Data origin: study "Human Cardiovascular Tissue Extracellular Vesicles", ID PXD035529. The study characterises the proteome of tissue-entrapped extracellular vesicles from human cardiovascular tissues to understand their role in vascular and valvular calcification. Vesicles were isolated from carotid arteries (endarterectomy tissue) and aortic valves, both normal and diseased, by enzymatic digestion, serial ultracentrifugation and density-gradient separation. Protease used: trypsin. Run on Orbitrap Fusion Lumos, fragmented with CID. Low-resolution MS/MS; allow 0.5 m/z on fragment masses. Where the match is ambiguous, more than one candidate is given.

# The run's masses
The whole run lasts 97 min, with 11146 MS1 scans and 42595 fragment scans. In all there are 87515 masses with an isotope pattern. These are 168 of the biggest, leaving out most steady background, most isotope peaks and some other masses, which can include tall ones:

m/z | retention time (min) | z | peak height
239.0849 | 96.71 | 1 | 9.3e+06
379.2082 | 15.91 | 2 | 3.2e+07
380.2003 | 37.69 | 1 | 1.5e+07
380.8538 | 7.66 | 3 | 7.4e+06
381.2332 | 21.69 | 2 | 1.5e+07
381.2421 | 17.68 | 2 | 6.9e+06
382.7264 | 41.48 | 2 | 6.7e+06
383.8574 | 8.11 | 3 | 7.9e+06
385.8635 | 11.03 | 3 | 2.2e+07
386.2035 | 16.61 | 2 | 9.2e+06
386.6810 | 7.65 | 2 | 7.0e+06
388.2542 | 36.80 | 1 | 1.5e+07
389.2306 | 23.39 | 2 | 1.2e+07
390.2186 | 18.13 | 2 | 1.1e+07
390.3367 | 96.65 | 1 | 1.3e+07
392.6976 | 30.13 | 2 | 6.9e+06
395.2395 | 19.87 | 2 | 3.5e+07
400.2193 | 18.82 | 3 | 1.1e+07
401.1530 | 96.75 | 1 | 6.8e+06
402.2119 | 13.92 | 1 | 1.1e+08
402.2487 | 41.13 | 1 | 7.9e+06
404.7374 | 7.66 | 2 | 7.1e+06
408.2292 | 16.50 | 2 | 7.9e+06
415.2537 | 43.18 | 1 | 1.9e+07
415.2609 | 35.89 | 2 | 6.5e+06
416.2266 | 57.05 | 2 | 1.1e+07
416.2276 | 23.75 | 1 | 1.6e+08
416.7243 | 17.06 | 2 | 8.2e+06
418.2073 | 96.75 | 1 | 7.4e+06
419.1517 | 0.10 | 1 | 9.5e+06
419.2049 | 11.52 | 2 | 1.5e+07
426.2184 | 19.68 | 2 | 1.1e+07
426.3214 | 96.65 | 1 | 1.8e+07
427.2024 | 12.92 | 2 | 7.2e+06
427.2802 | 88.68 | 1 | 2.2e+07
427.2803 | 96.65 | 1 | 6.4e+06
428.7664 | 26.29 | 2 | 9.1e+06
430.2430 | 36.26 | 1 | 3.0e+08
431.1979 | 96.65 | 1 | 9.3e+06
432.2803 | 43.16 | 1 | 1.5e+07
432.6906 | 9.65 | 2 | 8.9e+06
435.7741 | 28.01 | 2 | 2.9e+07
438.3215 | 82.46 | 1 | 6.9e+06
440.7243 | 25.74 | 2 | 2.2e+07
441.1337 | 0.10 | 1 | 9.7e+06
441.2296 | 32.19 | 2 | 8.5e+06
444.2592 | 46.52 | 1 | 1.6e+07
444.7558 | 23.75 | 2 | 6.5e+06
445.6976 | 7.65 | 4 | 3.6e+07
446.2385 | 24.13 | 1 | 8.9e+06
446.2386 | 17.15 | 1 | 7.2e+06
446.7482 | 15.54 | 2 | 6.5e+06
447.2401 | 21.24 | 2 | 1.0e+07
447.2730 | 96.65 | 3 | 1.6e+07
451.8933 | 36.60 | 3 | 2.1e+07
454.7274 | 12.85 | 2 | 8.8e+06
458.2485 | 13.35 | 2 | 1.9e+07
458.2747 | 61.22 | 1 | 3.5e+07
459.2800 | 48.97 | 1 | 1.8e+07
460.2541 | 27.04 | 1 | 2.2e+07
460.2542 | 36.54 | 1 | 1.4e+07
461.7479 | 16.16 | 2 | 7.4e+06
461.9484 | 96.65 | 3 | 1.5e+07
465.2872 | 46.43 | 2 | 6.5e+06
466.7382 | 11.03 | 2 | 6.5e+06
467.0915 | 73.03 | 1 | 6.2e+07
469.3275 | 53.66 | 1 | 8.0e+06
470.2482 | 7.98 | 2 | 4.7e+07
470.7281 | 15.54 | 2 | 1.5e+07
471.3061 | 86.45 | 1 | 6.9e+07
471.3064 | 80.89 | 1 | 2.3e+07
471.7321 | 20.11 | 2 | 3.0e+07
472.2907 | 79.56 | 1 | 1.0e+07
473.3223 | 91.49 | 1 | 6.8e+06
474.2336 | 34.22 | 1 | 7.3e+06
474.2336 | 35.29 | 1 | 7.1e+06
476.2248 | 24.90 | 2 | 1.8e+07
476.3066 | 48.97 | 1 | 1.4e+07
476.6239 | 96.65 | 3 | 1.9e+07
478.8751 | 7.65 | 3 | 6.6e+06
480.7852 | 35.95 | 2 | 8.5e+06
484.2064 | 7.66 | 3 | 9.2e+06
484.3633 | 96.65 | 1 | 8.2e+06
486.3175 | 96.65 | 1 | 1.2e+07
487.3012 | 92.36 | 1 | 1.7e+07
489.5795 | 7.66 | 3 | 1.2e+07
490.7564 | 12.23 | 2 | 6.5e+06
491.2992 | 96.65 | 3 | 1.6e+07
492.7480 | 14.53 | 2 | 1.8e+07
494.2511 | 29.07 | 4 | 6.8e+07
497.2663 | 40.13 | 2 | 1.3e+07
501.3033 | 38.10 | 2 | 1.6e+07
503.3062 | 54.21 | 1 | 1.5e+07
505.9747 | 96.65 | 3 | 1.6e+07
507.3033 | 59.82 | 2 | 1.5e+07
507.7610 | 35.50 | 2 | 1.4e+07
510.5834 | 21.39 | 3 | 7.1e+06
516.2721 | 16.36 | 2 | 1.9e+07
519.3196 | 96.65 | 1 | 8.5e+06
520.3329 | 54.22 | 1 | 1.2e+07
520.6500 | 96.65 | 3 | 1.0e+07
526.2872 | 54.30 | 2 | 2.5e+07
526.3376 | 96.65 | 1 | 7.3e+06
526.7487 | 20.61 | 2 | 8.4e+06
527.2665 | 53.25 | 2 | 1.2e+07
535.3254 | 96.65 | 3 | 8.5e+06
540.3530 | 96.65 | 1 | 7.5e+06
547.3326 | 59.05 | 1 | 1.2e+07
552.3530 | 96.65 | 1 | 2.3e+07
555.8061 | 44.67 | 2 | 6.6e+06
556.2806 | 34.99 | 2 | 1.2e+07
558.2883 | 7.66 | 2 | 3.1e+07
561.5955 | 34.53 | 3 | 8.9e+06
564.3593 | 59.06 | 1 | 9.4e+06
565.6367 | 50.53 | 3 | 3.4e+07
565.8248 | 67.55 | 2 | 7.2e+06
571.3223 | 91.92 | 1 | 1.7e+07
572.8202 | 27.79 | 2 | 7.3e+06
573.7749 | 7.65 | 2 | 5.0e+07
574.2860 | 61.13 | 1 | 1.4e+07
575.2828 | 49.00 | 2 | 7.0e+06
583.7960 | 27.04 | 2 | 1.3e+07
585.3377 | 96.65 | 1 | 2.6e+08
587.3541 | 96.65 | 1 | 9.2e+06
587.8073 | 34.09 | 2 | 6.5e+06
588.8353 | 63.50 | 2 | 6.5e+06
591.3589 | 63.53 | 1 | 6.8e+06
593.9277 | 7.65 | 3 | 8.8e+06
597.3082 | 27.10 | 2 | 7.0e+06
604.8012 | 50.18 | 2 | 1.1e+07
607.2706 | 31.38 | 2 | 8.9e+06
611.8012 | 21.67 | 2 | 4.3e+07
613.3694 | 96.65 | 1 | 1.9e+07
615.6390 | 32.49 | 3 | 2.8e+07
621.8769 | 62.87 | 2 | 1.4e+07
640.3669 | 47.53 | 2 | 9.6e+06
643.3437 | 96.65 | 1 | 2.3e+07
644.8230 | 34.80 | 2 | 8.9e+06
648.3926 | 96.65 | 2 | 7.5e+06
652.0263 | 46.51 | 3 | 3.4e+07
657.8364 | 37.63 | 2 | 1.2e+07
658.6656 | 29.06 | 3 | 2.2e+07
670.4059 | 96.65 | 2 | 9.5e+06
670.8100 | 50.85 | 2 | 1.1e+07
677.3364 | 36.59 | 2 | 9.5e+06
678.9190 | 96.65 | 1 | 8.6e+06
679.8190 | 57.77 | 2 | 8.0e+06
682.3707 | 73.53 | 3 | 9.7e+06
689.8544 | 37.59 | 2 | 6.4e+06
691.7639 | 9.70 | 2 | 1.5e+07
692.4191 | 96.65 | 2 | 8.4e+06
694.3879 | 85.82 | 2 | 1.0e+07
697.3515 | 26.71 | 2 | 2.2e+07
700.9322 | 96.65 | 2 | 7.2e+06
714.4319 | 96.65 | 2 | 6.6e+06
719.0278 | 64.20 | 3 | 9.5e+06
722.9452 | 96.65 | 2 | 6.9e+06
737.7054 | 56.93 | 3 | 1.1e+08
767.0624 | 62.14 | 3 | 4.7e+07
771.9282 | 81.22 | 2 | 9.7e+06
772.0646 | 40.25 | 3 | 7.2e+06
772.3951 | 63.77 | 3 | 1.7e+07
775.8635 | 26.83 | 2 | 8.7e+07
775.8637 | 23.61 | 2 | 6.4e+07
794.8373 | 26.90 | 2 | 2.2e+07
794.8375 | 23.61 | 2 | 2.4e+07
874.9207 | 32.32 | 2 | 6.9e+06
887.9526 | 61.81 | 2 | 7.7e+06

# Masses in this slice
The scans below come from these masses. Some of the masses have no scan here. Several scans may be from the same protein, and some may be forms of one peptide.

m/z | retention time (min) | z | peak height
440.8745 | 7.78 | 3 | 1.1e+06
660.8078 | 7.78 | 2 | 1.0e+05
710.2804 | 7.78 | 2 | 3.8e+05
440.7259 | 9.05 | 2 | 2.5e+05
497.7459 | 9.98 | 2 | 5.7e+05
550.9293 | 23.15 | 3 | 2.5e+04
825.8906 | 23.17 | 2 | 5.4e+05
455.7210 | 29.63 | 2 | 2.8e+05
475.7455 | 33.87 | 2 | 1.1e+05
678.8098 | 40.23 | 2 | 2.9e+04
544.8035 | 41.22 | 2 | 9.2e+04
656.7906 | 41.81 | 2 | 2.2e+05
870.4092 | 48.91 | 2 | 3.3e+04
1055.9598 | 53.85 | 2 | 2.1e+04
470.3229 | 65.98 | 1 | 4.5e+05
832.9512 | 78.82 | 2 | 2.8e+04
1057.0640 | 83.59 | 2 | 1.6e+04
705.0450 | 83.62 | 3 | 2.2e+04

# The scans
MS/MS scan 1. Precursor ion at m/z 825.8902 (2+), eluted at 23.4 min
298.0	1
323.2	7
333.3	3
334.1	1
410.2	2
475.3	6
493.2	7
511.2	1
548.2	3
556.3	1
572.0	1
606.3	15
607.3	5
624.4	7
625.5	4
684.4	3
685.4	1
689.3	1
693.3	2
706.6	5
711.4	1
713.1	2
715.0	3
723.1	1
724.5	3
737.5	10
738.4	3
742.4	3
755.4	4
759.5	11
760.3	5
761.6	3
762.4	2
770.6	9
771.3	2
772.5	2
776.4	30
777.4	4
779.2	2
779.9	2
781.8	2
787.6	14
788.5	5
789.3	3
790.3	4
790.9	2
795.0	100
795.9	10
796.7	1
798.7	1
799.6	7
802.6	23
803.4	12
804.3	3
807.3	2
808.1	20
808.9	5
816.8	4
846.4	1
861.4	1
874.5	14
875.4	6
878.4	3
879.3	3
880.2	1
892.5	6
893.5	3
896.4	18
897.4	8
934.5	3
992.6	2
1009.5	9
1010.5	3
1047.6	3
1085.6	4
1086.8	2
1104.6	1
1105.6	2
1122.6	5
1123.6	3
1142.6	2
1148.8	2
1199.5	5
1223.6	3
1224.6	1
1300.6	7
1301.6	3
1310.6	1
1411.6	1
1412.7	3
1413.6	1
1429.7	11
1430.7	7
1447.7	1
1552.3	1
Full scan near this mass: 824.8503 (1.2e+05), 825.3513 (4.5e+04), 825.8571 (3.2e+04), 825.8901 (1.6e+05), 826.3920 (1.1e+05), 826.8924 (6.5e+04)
Ranked matches: {"EPNSTILHPNGGTEQG": "99%"}
Peak identities: b3-H2O (323.2), y3 (333.3), y6 (548.2), b6-H2O (624.4), y14 2+ (713.1), b7-H2O (737.5), y8-NH3 (742.4), b7 (755.4), y8 (759.5), y8 isotope (760.3), y15 2+ (761.6), b8-H2O (874.5), y9-H2O (878.4), y9-NH3 (879.3), y9-NH3 isotope (880.2), b8 (892.5), b8 isotope (893.5), y9 (896.4), y9 isotope (897.4), y10-NH3 (992.6), y10 (1009.5), y10 isotope (1010.5), b10-H2O (1085.6), y11-NH3 (1105.6), y11 (1122.6), y11 isotope (1123.6), b11-H2O (1142.6), b12-H2O (1199.5), y12 (1223.6), y12 isotope (1224.6), b13-H2O (1300.6), b14-H2O (1429.7), b14 (1447.7)

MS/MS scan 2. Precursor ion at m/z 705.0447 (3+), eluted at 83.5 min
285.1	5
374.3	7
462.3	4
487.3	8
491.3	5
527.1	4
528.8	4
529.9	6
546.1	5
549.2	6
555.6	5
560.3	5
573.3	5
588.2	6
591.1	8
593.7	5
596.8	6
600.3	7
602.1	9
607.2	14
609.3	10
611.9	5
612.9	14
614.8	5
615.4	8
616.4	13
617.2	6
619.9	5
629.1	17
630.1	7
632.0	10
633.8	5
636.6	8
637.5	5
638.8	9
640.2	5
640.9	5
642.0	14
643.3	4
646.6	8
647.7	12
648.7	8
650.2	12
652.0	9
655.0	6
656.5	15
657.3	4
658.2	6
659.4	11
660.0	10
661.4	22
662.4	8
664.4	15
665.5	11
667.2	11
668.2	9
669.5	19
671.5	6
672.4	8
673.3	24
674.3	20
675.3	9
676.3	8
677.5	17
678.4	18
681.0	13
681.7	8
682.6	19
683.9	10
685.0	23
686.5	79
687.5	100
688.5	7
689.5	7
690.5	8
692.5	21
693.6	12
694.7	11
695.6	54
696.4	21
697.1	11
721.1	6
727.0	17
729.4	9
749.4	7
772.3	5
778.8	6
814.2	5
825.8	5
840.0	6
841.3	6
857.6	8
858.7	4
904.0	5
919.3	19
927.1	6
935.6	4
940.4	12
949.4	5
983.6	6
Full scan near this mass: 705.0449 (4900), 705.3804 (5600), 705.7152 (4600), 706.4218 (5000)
Ranked matches: {"LYPADTPVGNDQLLEILNK": "90%"}
Peak identities: y4 (487.3), b5 (560.3), y5 (616.4), y5 isotope (617.2), y11 2+ (629.1), b6 (661.4), b6 isotope (662.4), y12 2+ (678.4), y13 2+ (727.0), y6 (729.4), b8 (857.6), b8 isotope (858.7), y17 2+ (919.3)

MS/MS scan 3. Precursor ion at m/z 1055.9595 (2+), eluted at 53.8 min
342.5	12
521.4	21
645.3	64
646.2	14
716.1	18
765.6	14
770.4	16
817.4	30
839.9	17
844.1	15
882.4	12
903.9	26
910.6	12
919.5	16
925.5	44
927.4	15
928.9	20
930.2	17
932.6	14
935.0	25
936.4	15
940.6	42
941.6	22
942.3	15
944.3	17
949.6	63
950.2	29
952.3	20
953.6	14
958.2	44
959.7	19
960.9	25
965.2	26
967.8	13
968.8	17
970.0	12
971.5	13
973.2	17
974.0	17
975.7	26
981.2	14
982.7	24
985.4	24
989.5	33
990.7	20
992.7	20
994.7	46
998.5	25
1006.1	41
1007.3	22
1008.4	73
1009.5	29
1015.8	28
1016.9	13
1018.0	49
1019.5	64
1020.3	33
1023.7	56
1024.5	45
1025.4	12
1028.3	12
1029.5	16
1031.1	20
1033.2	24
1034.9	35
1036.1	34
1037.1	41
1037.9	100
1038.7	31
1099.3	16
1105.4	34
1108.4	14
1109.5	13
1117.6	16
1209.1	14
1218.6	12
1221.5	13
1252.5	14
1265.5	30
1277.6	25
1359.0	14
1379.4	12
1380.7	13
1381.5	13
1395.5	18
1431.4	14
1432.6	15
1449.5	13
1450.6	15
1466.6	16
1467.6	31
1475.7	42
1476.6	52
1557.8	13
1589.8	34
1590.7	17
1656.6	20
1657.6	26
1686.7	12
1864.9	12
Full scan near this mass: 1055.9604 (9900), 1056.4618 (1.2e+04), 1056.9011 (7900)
Ranked matches: {"DYNENPNFNWTAPTNGEK": "90%"}
Peak identities: y6 (645.3), y6 isotope (646.2), y8 (817.4), y17 2+ (998.5), b9 (1108.4), b9 isotope (1109.5), y10 (1117.6), b10-NH3 (1277.6), b11 (1395.5), b12 (1466.6), y13 (1475.7), y14 (1589.8), y14 isotope (1590.7)

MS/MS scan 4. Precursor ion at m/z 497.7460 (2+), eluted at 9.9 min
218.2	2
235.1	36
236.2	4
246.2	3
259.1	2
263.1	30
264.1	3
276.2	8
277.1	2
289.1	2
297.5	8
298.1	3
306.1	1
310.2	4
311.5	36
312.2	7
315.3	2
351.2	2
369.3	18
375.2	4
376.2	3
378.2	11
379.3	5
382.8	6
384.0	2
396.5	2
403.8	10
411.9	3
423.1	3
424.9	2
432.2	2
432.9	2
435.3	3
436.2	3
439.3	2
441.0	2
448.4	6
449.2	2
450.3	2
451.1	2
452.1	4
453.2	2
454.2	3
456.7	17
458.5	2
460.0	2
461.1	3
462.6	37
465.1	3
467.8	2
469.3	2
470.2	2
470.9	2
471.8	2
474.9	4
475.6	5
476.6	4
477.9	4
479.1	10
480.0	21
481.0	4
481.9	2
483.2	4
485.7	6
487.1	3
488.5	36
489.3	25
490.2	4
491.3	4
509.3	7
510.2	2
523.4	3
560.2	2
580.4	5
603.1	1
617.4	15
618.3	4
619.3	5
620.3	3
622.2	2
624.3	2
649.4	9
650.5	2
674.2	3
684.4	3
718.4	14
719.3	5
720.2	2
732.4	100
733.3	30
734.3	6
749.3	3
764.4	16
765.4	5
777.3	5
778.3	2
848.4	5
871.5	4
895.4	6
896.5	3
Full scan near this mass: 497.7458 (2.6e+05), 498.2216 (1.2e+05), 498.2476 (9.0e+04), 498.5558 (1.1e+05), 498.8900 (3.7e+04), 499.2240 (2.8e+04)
Ranked matches: {"VYDGANEVK": "99%"}
Peak identities: a2 (235.1), y2 (246.2), b2 (263.1), y3 (375.2), b3 (378.2), b4 (435.3), precursor-H2O 2+ (488.5), y6 (617.4), y6 isotope (618.3), y7 (732.4), y7 isotope (733.3), b7 (749.3), b8 (848.4), y8 (895.4), y8 isotope (896.5)

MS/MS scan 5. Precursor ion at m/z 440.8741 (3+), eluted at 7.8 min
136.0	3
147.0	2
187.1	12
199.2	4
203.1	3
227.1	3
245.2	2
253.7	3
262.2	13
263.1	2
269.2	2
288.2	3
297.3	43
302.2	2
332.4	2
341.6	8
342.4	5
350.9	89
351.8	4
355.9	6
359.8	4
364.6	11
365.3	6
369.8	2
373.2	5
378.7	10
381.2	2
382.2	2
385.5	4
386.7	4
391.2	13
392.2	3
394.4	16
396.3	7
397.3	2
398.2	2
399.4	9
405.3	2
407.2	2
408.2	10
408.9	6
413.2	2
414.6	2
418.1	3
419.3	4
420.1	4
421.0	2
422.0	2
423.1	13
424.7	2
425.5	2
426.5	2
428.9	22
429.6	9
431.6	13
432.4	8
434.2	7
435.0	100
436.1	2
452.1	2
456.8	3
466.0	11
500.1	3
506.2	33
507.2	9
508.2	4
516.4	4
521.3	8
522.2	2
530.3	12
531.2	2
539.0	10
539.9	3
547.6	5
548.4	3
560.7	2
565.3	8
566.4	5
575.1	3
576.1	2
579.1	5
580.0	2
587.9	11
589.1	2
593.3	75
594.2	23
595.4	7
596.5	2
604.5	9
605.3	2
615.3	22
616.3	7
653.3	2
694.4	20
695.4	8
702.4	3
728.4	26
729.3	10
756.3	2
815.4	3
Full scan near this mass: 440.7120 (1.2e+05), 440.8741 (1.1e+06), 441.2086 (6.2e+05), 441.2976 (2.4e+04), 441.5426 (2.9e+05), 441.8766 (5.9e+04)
Ranked matches: {"IIHGSGYSDEDK": "99%"}
Peak identities: imm Y (136.0), a2 (199.2), b2 (227.1), y2 (262.2), y5 2+ (297.3), b7 2+ (364.6), y3-H2O (373.2), y6 2+ (378.7), y3 (391.2), y3 isotope (392.2), b8-H2O 2+ (399.4), y7 2+ (407.2), b8 2+ (408.2), precursor-H2O 3+ (435.0), b9 2+ (466.0), y4 (506.2), y4 isotope (507.2), b10 2+ (530.3), b6 (565.3), b11 2+ (587.9), y5 (593.3), y5 isotope (594.2), y11 2+ (604.5), b7 (728.4), b7 isotope (729.3), y6 (756.3), b8 (815.4)

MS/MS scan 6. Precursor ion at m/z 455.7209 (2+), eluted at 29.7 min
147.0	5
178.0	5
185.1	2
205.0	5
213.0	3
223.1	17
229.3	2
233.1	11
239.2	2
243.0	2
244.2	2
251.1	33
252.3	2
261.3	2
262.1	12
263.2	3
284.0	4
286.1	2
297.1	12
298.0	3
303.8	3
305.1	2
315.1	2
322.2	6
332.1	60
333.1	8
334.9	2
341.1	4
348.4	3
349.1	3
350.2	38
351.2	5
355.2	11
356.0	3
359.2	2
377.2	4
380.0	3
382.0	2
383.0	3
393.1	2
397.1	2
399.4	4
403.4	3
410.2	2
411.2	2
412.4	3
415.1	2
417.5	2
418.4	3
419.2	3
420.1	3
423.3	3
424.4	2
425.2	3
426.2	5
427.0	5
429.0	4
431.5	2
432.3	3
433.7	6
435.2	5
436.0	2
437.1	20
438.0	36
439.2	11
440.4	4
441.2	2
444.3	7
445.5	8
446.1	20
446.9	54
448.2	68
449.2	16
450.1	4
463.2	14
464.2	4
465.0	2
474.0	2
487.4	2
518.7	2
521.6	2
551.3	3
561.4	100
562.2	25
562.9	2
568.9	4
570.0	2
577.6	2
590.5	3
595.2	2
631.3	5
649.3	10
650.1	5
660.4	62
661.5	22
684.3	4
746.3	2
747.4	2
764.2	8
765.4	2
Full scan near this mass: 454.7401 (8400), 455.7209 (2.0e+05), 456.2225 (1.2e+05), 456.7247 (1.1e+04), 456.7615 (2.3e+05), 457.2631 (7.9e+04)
Ranked matches: {"M(+31.99)SVIWDK": "90%"}
Peak identities: y1 (147.0), a2 (223.1), b2-H2O (233.1), b2 (251.1), y2 (262.1), a3 (322.2), b3-H2O (332.1), b3 (350.2), b3 isotope (351.2), precursor-H2O 2+ (446.9), y3 (448.2), y3 isotope (449.2), b4 (463.2), b4 isotope (464.2), y4 (561.4), y4 isotope (562.2), b5-H2O (631.3), b5 (649.3), b5 isotope (650.1), y5 (660.4), y5 isotope (661.5), b6-H2O (746.3), b6 (764.2), b6 isotope (765.4)

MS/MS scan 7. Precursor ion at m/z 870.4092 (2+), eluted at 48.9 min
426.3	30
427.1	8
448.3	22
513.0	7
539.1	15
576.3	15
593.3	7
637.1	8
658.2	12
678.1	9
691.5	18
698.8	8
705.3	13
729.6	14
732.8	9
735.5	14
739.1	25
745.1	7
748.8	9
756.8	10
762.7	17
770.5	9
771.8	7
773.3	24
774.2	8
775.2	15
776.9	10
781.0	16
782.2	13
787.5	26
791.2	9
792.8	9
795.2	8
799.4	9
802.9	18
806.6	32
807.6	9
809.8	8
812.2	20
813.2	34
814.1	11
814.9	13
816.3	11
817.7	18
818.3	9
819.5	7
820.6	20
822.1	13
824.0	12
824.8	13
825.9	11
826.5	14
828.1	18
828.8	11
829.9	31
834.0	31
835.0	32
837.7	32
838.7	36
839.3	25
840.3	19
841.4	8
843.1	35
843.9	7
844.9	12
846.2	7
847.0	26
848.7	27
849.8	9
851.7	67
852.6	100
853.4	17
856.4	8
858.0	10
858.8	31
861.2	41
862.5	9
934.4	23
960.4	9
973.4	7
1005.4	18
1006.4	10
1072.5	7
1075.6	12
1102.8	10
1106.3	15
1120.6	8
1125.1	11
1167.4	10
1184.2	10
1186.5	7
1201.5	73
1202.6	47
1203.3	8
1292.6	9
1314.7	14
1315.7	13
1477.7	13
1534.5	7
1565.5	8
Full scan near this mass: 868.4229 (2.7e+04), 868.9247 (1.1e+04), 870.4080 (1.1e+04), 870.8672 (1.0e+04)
Ranked matches: {"YVM(+31.99)LPVADQDQC(+57.02)IR": "90%"}
Peak identities: b3 (426.3), b3 isotope (427.1), y3 (448.3), b4 (539.1), y4 (576.3), y5 (691.5), b6 (735.5), b7 (806.6), b7 isotope (807.6), precursor-H2O 2+ (861.2), y7 (934.4), y8 (1005.4), y8 isotope (1006.4), y10 (1201.5), y10 isotope (1202.6), b11 (1292.6), y11 (1314.7), y11 isotope (1315.7), y12 (1477.7)

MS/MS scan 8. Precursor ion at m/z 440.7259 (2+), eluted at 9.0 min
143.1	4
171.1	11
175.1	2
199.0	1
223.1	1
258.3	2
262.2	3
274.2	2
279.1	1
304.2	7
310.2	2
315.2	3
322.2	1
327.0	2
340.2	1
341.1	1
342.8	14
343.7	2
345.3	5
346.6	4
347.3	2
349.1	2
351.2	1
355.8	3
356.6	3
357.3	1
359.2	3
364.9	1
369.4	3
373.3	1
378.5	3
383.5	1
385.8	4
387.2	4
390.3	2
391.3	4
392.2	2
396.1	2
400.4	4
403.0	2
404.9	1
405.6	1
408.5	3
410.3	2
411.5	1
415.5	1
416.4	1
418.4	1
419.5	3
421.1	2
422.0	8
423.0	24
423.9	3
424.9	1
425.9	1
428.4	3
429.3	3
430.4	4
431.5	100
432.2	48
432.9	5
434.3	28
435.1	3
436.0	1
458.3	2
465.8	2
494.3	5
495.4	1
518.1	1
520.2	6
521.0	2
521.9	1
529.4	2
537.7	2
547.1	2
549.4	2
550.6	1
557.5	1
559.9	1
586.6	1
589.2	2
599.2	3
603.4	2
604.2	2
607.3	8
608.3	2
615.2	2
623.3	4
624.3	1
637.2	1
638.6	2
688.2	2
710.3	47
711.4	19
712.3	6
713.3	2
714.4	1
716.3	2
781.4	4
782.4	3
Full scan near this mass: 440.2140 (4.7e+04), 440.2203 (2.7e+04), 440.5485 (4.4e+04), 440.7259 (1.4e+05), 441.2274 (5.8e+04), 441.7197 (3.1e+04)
Ranked matches: {"VASEALM(+31.99)K": "90%"}
Peak identities: a2 (143.1), b2 (171.1), b3 (258.3), y2 (310.2), a4 (359.2), b4 (387.2), precursor-H2O 2+ (431.5), y4 (494.3), y4 isotope (495.4), y5 (623.3), y5 isotope (624.3), y6 (710.3), y6 isotope (711.4), y7 (781.4), y7 isotope (782.4)

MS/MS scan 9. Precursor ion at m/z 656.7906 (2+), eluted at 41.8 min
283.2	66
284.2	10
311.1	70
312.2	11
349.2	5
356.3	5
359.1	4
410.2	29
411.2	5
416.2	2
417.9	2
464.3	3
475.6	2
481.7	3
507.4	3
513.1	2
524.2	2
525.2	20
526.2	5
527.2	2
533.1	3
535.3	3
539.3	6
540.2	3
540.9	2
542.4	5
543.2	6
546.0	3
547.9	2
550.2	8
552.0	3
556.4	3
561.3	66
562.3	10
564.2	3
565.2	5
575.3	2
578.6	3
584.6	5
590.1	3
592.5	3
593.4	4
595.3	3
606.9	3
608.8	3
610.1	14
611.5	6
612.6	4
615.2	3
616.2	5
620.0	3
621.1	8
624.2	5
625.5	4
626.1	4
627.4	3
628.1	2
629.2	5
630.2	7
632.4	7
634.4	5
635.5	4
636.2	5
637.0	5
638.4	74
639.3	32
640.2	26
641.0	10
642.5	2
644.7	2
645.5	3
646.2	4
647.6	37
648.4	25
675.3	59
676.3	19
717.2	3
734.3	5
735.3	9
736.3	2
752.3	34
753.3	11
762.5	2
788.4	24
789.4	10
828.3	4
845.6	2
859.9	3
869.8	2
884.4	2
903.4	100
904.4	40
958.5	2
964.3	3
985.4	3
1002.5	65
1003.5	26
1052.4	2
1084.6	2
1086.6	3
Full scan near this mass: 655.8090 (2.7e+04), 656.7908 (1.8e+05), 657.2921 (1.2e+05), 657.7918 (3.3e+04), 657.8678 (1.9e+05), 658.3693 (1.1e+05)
Ranked matches: {"M(+31.99)FVDLNPDSDK": "90%"}
Peak identities: a2 (283.2), b2 (311.1), y3 (349.2), b3 (410.2), b3 isotope (411.2), y4 (464.3), b4 (525.2), b4 isotope (526.2), y5-H2O (543.2), y5 (561.3), y5 isotope (562.3), b5 (638.4), b5 isotope (639.3), precursor-H2O 2+ (647.6), y6 (675.3), y6 isotope (676.3), b6-H2O (734.3), b6-NH3 (735.3), b6-NH3 isotope (736.3), b6 (752.3), b6 isotope (753.3), y7 (788.4), y7 isotope (789.4), y8 (903.4), y8 isotope (904.4), y9 (1002.5), y9 isotope (1003.5)

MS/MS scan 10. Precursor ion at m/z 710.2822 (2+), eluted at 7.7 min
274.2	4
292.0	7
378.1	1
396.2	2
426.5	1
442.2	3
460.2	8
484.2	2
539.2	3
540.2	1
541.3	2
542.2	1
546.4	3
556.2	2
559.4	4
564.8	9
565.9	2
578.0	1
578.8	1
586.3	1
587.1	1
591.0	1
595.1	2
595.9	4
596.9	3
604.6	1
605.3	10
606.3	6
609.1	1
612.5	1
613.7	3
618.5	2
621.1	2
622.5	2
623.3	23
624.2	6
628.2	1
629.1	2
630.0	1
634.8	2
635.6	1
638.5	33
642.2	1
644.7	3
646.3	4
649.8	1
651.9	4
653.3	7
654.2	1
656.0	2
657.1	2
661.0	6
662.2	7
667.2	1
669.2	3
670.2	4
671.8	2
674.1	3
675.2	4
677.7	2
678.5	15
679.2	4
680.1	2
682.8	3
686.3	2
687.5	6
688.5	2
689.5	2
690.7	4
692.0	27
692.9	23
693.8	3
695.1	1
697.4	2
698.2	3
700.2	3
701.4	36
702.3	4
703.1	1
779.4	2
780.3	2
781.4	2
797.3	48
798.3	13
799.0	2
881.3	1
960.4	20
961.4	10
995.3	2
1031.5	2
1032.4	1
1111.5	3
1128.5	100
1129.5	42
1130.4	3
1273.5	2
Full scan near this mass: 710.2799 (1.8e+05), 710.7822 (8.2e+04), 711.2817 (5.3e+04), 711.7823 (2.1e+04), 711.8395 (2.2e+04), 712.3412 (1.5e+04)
Ranked matches: {"GSM(+15.99)PAYSGNNM(+31.99)DK": "90%"}
Peak identities: b3-H2O (274.2), b3 (292.0), b5-H2O (442.2), b5 (460.2), y4 (539.2), y4 isotope (540.2), y10 2+ (564.8), b6-H2O (605.3), b6 (623.3), b6 isotope (624.2), y11 2+ (638.5), y5 (653.3), y5 isotope (654.2), precursor-H2O 2+ (701.4), y7 (797.3), y7 isotope (798.3), y8 (960.4), y8 isotope (961.4), y9 (1031.5), y9 isotope (1032.4), y10 (1128.5), y10 isotope (1129.5), b12 (1273.5)

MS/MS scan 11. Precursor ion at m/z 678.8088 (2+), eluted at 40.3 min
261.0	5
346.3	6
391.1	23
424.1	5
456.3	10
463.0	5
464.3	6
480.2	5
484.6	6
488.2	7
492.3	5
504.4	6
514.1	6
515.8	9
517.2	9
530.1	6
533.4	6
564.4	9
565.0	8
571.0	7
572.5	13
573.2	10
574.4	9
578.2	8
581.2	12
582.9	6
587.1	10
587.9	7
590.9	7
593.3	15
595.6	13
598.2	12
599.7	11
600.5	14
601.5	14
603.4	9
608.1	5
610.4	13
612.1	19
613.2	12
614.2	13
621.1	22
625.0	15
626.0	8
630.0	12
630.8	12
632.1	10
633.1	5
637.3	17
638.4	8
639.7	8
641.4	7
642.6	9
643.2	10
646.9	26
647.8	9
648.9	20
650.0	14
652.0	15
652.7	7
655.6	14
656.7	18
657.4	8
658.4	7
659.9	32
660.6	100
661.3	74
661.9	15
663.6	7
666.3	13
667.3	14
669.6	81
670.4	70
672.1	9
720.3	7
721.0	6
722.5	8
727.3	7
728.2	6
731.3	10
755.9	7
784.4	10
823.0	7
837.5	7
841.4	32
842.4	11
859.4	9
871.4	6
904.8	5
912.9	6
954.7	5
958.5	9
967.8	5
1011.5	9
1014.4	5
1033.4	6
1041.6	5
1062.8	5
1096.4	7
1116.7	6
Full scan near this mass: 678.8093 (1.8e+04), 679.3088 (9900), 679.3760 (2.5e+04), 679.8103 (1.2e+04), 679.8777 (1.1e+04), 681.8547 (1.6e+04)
Ranked matches: {"TDEGLGFNVM(+31.99)GGK": "75%", "anything else": "25%"}
Peak identities: y3 (261.0), b3 (346.3), y4 (424.1), a5 (488.2), b6 (573.2), y6 (637.3), y6 isotope (638.4), precursor-H2O 2+ (669.6), b7 (720.3), y7 (784.4), y8 (841.4), y8 isotope (842.4), y10 (1011.5), b10 (1096.4)

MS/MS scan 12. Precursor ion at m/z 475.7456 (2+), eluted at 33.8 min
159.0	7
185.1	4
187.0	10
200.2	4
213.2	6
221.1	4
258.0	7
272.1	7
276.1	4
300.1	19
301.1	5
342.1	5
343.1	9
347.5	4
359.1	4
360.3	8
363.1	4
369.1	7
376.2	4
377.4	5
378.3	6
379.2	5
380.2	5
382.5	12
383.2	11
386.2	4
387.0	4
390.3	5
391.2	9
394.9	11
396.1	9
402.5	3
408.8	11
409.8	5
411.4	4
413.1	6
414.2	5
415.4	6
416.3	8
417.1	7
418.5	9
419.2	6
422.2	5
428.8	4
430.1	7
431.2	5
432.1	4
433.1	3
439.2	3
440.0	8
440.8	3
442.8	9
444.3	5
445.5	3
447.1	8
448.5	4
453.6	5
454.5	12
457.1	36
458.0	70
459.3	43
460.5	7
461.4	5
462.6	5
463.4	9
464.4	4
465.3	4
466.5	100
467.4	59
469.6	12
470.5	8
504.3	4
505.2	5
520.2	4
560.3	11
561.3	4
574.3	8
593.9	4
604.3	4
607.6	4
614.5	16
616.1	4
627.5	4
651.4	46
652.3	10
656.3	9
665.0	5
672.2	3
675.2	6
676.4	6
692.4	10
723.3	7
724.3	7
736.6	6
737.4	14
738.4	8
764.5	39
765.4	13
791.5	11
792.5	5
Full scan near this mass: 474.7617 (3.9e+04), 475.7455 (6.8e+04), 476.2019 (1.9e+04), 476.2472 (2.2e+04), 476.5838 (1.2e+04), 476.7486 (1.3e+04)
Ranked matches: {"GEIFLDEK": "95%"}
Peak identities: b2 (187.0), a3 (272.1), y2 (276.1), b3 (300.1), y3 (391.2), precursor-H2O 2+ (466.5), y4 (504.3), b5 (560.3), b5 isotope (561.3), y5 (651.4), y5 isotope (652.3), y6 (764.5), y6 isotope (765.4)

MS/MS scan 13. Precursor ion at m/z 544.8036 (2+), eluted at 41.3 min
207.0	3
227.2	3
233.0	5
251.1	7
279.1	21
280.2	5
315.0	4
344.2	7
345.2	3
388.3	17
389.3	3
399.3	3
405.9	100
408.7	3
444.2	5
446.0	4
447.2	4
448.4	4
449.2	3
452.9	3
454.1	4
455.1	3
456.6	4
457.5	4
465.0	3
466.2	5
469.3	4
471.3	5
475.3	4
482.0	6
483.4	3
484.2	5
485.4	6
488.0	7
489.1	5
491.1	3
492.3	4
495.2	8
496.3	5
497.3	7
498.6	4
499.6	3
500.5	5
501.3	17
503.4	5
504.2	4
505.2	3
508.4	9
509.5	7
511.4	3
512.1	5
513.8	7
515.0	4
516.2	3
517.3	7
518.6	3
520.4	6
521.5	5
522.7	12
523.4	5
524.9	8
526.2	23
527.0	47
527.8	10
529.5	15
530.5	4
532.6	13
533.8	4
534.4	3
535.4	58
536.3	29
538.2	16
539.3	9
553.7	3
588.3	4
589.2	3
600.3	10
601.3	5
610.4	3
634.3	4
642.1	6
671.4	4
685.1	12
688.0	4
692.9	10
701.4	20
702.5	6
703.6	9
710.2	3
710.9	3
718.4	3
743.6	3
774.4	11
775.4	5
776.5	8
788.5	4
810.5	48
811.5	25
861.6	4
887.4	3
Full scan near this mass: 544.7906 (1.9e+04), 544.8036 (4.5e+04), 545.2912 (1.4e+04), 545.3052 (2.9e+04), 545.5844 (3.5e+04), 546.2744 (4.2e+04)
Ranked matches: {"YDPIVLSPGK": "98%"}
Peak identities: b2 (279.1), y4 (388.3), y4 isotope (389.3), y8 2+ (405.9), b4-H2O (471.3), y5-NH3 (484.2), y5 (501.3), precursor-H2O 2+ (535.4), b5 (588.3), y6 (600.3), b6 (701.4), b6 isotope (702.5), b7 (788.5), y8 (810.5), y8 isotope (811.5)

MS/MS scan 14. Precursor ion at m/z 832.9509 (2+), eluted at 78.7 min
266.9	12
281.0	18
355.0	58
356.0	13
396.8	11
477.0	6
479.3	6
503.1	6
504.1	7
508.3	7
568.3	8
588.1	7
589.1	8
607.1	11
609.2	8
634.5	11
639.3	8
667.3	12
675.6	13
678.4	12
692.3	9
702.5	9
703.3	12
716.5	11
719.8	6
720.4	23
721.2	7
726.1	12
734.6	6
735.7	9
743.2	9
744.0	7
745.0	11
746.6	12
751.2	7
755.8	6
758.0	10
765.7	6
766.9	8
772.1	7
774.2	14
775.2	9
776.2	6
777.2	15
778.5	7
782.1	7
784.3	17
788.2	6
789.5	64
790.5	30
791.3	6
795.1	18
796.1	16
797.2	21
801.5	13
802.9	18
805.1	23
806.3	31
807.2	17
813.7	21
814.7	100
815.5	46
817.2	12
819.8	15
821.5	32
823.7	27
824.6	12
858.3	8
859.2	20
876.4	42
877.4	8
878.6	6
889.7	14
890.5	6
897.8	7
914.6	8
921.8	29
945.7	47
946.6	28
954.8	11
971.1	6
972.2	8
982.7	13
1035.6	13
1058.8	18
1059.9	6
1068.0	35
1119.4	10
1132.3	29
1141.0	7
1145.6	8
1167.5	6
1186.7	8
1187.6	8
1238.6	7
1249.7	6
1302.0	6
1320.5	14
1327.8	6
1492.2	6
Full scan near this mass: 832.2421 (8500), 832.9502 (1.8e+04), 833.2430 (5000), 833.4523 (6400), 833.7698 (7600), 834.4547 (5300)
Ranked matches: {"SM(+31.99)LDQLGVPLYAVVK": "85%", "anything else": "15%"}
Peak identities: b4 (479.3), a6 or y6 (692.3), b6-NH3 (703.3), b6 (720.4), b6 isotope (721.2), y7 (789.5), y7 isotope (790.5), b8 (876.4), b8 isotope (877.4), y9 (945.7), y9 isotope (946.6), y10 (1058.8), y10 isotope (1059.9), y11 (1186.7), b11 (1249.7)

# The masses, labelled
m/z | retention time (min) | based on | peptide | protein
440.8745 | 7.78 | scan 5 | IIHGSGYSDEDK | GNAQ
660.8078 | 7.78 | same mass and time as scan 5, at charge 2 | IIHGSGYSDEDK | GNAQ
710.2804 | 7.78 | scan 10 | GSM(+15.99)PAYSGNNM(+31.99)DK | CYBRD1
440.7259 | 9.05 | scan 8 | VASEALM(+31.99)K | POSTN
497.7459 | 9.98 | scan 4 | VYDGANEVK | N-acetylmuramoyl-L-alanine amidase (A0A4U9RSF8)
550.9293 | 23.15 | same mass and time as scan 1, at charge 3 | EPNSTILHPNGGTEQG | CYBRD1
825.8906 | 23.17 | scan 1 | EPNSTILHPNGGTEQG | CYBRD1
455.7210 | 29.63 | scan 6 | M(+31.99)SVIWDK | DPYSL2 (or a close relative)
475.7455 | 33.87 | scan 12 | GEIFLDEK | PRXL2A
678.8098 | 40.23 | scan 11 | TDEGLGFNVM(+31.99)GGK (uncertain) | LIN7A, if the peptide is right
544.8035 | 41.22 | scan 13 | YDPIVLSPGK | N-acetylmuramoyl-L-alanine amidase (A0A4U9RSF8)
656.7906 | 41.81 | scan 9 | M(+31.99)FVDLNPDSDK | GNAQ (or a close relative)
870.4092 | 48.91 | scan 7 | YVM(+31.99)LPVADQDQC(+57.02)IR | HP
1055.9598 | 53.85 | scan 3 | DYNENPNFNWTAPTNGEK | N-acetylmuramoyl-L-alanine amidase (A0A4U9RSF8)
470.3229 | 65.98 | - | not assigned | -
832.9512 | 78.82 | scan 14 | SM(+31.99)LDQLGVPLYAVVK | PRXL2A
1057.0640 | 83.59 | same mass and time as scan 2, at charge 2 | LYPADTPVGNDQLLEILNK | POSTN
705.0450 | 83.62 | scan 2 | LYPADTPVGNDQLLEILNK | POSTN

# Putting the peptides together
- Scans 1 and 10: 2 peptides of Plasma membrane ascorbate-dependent reductase CYBRD1 (CYBRD1, Q53TN4). These scans cover residues 229-244 and 247-259 of its 286 residues.
- Scans 2 and 8: 2 peptides of Periostin (POSTN, Q15063). These scans cover residues 295-302 and 628-646 of its 836 residues.
- Scans 3, 4 and 13: 3 peptides of N-acetylmuramoyl-L-alanine amidase (amiC_1, A0A4U9RSF8, Hathewaya histolytica). These scans cover residues 341-349, 390-407 and 428-437 of its 1264 residues.
- Scans 5 and 9: 2 peptides of Guanine nucleotide-binding protein G(q) subunit alpha (GNAQ, P50148). These scans cover residues 61-72 and 312-322 of its 359 residues. 1 of the peptides could also come from a close relative.
- Scans 12 and 14: 2 peptides of Peroxiredoxin-like 2A (PRXL2A, Q9BRX8). These scans cover residues 100-114 and 130-137 of its 229 residues.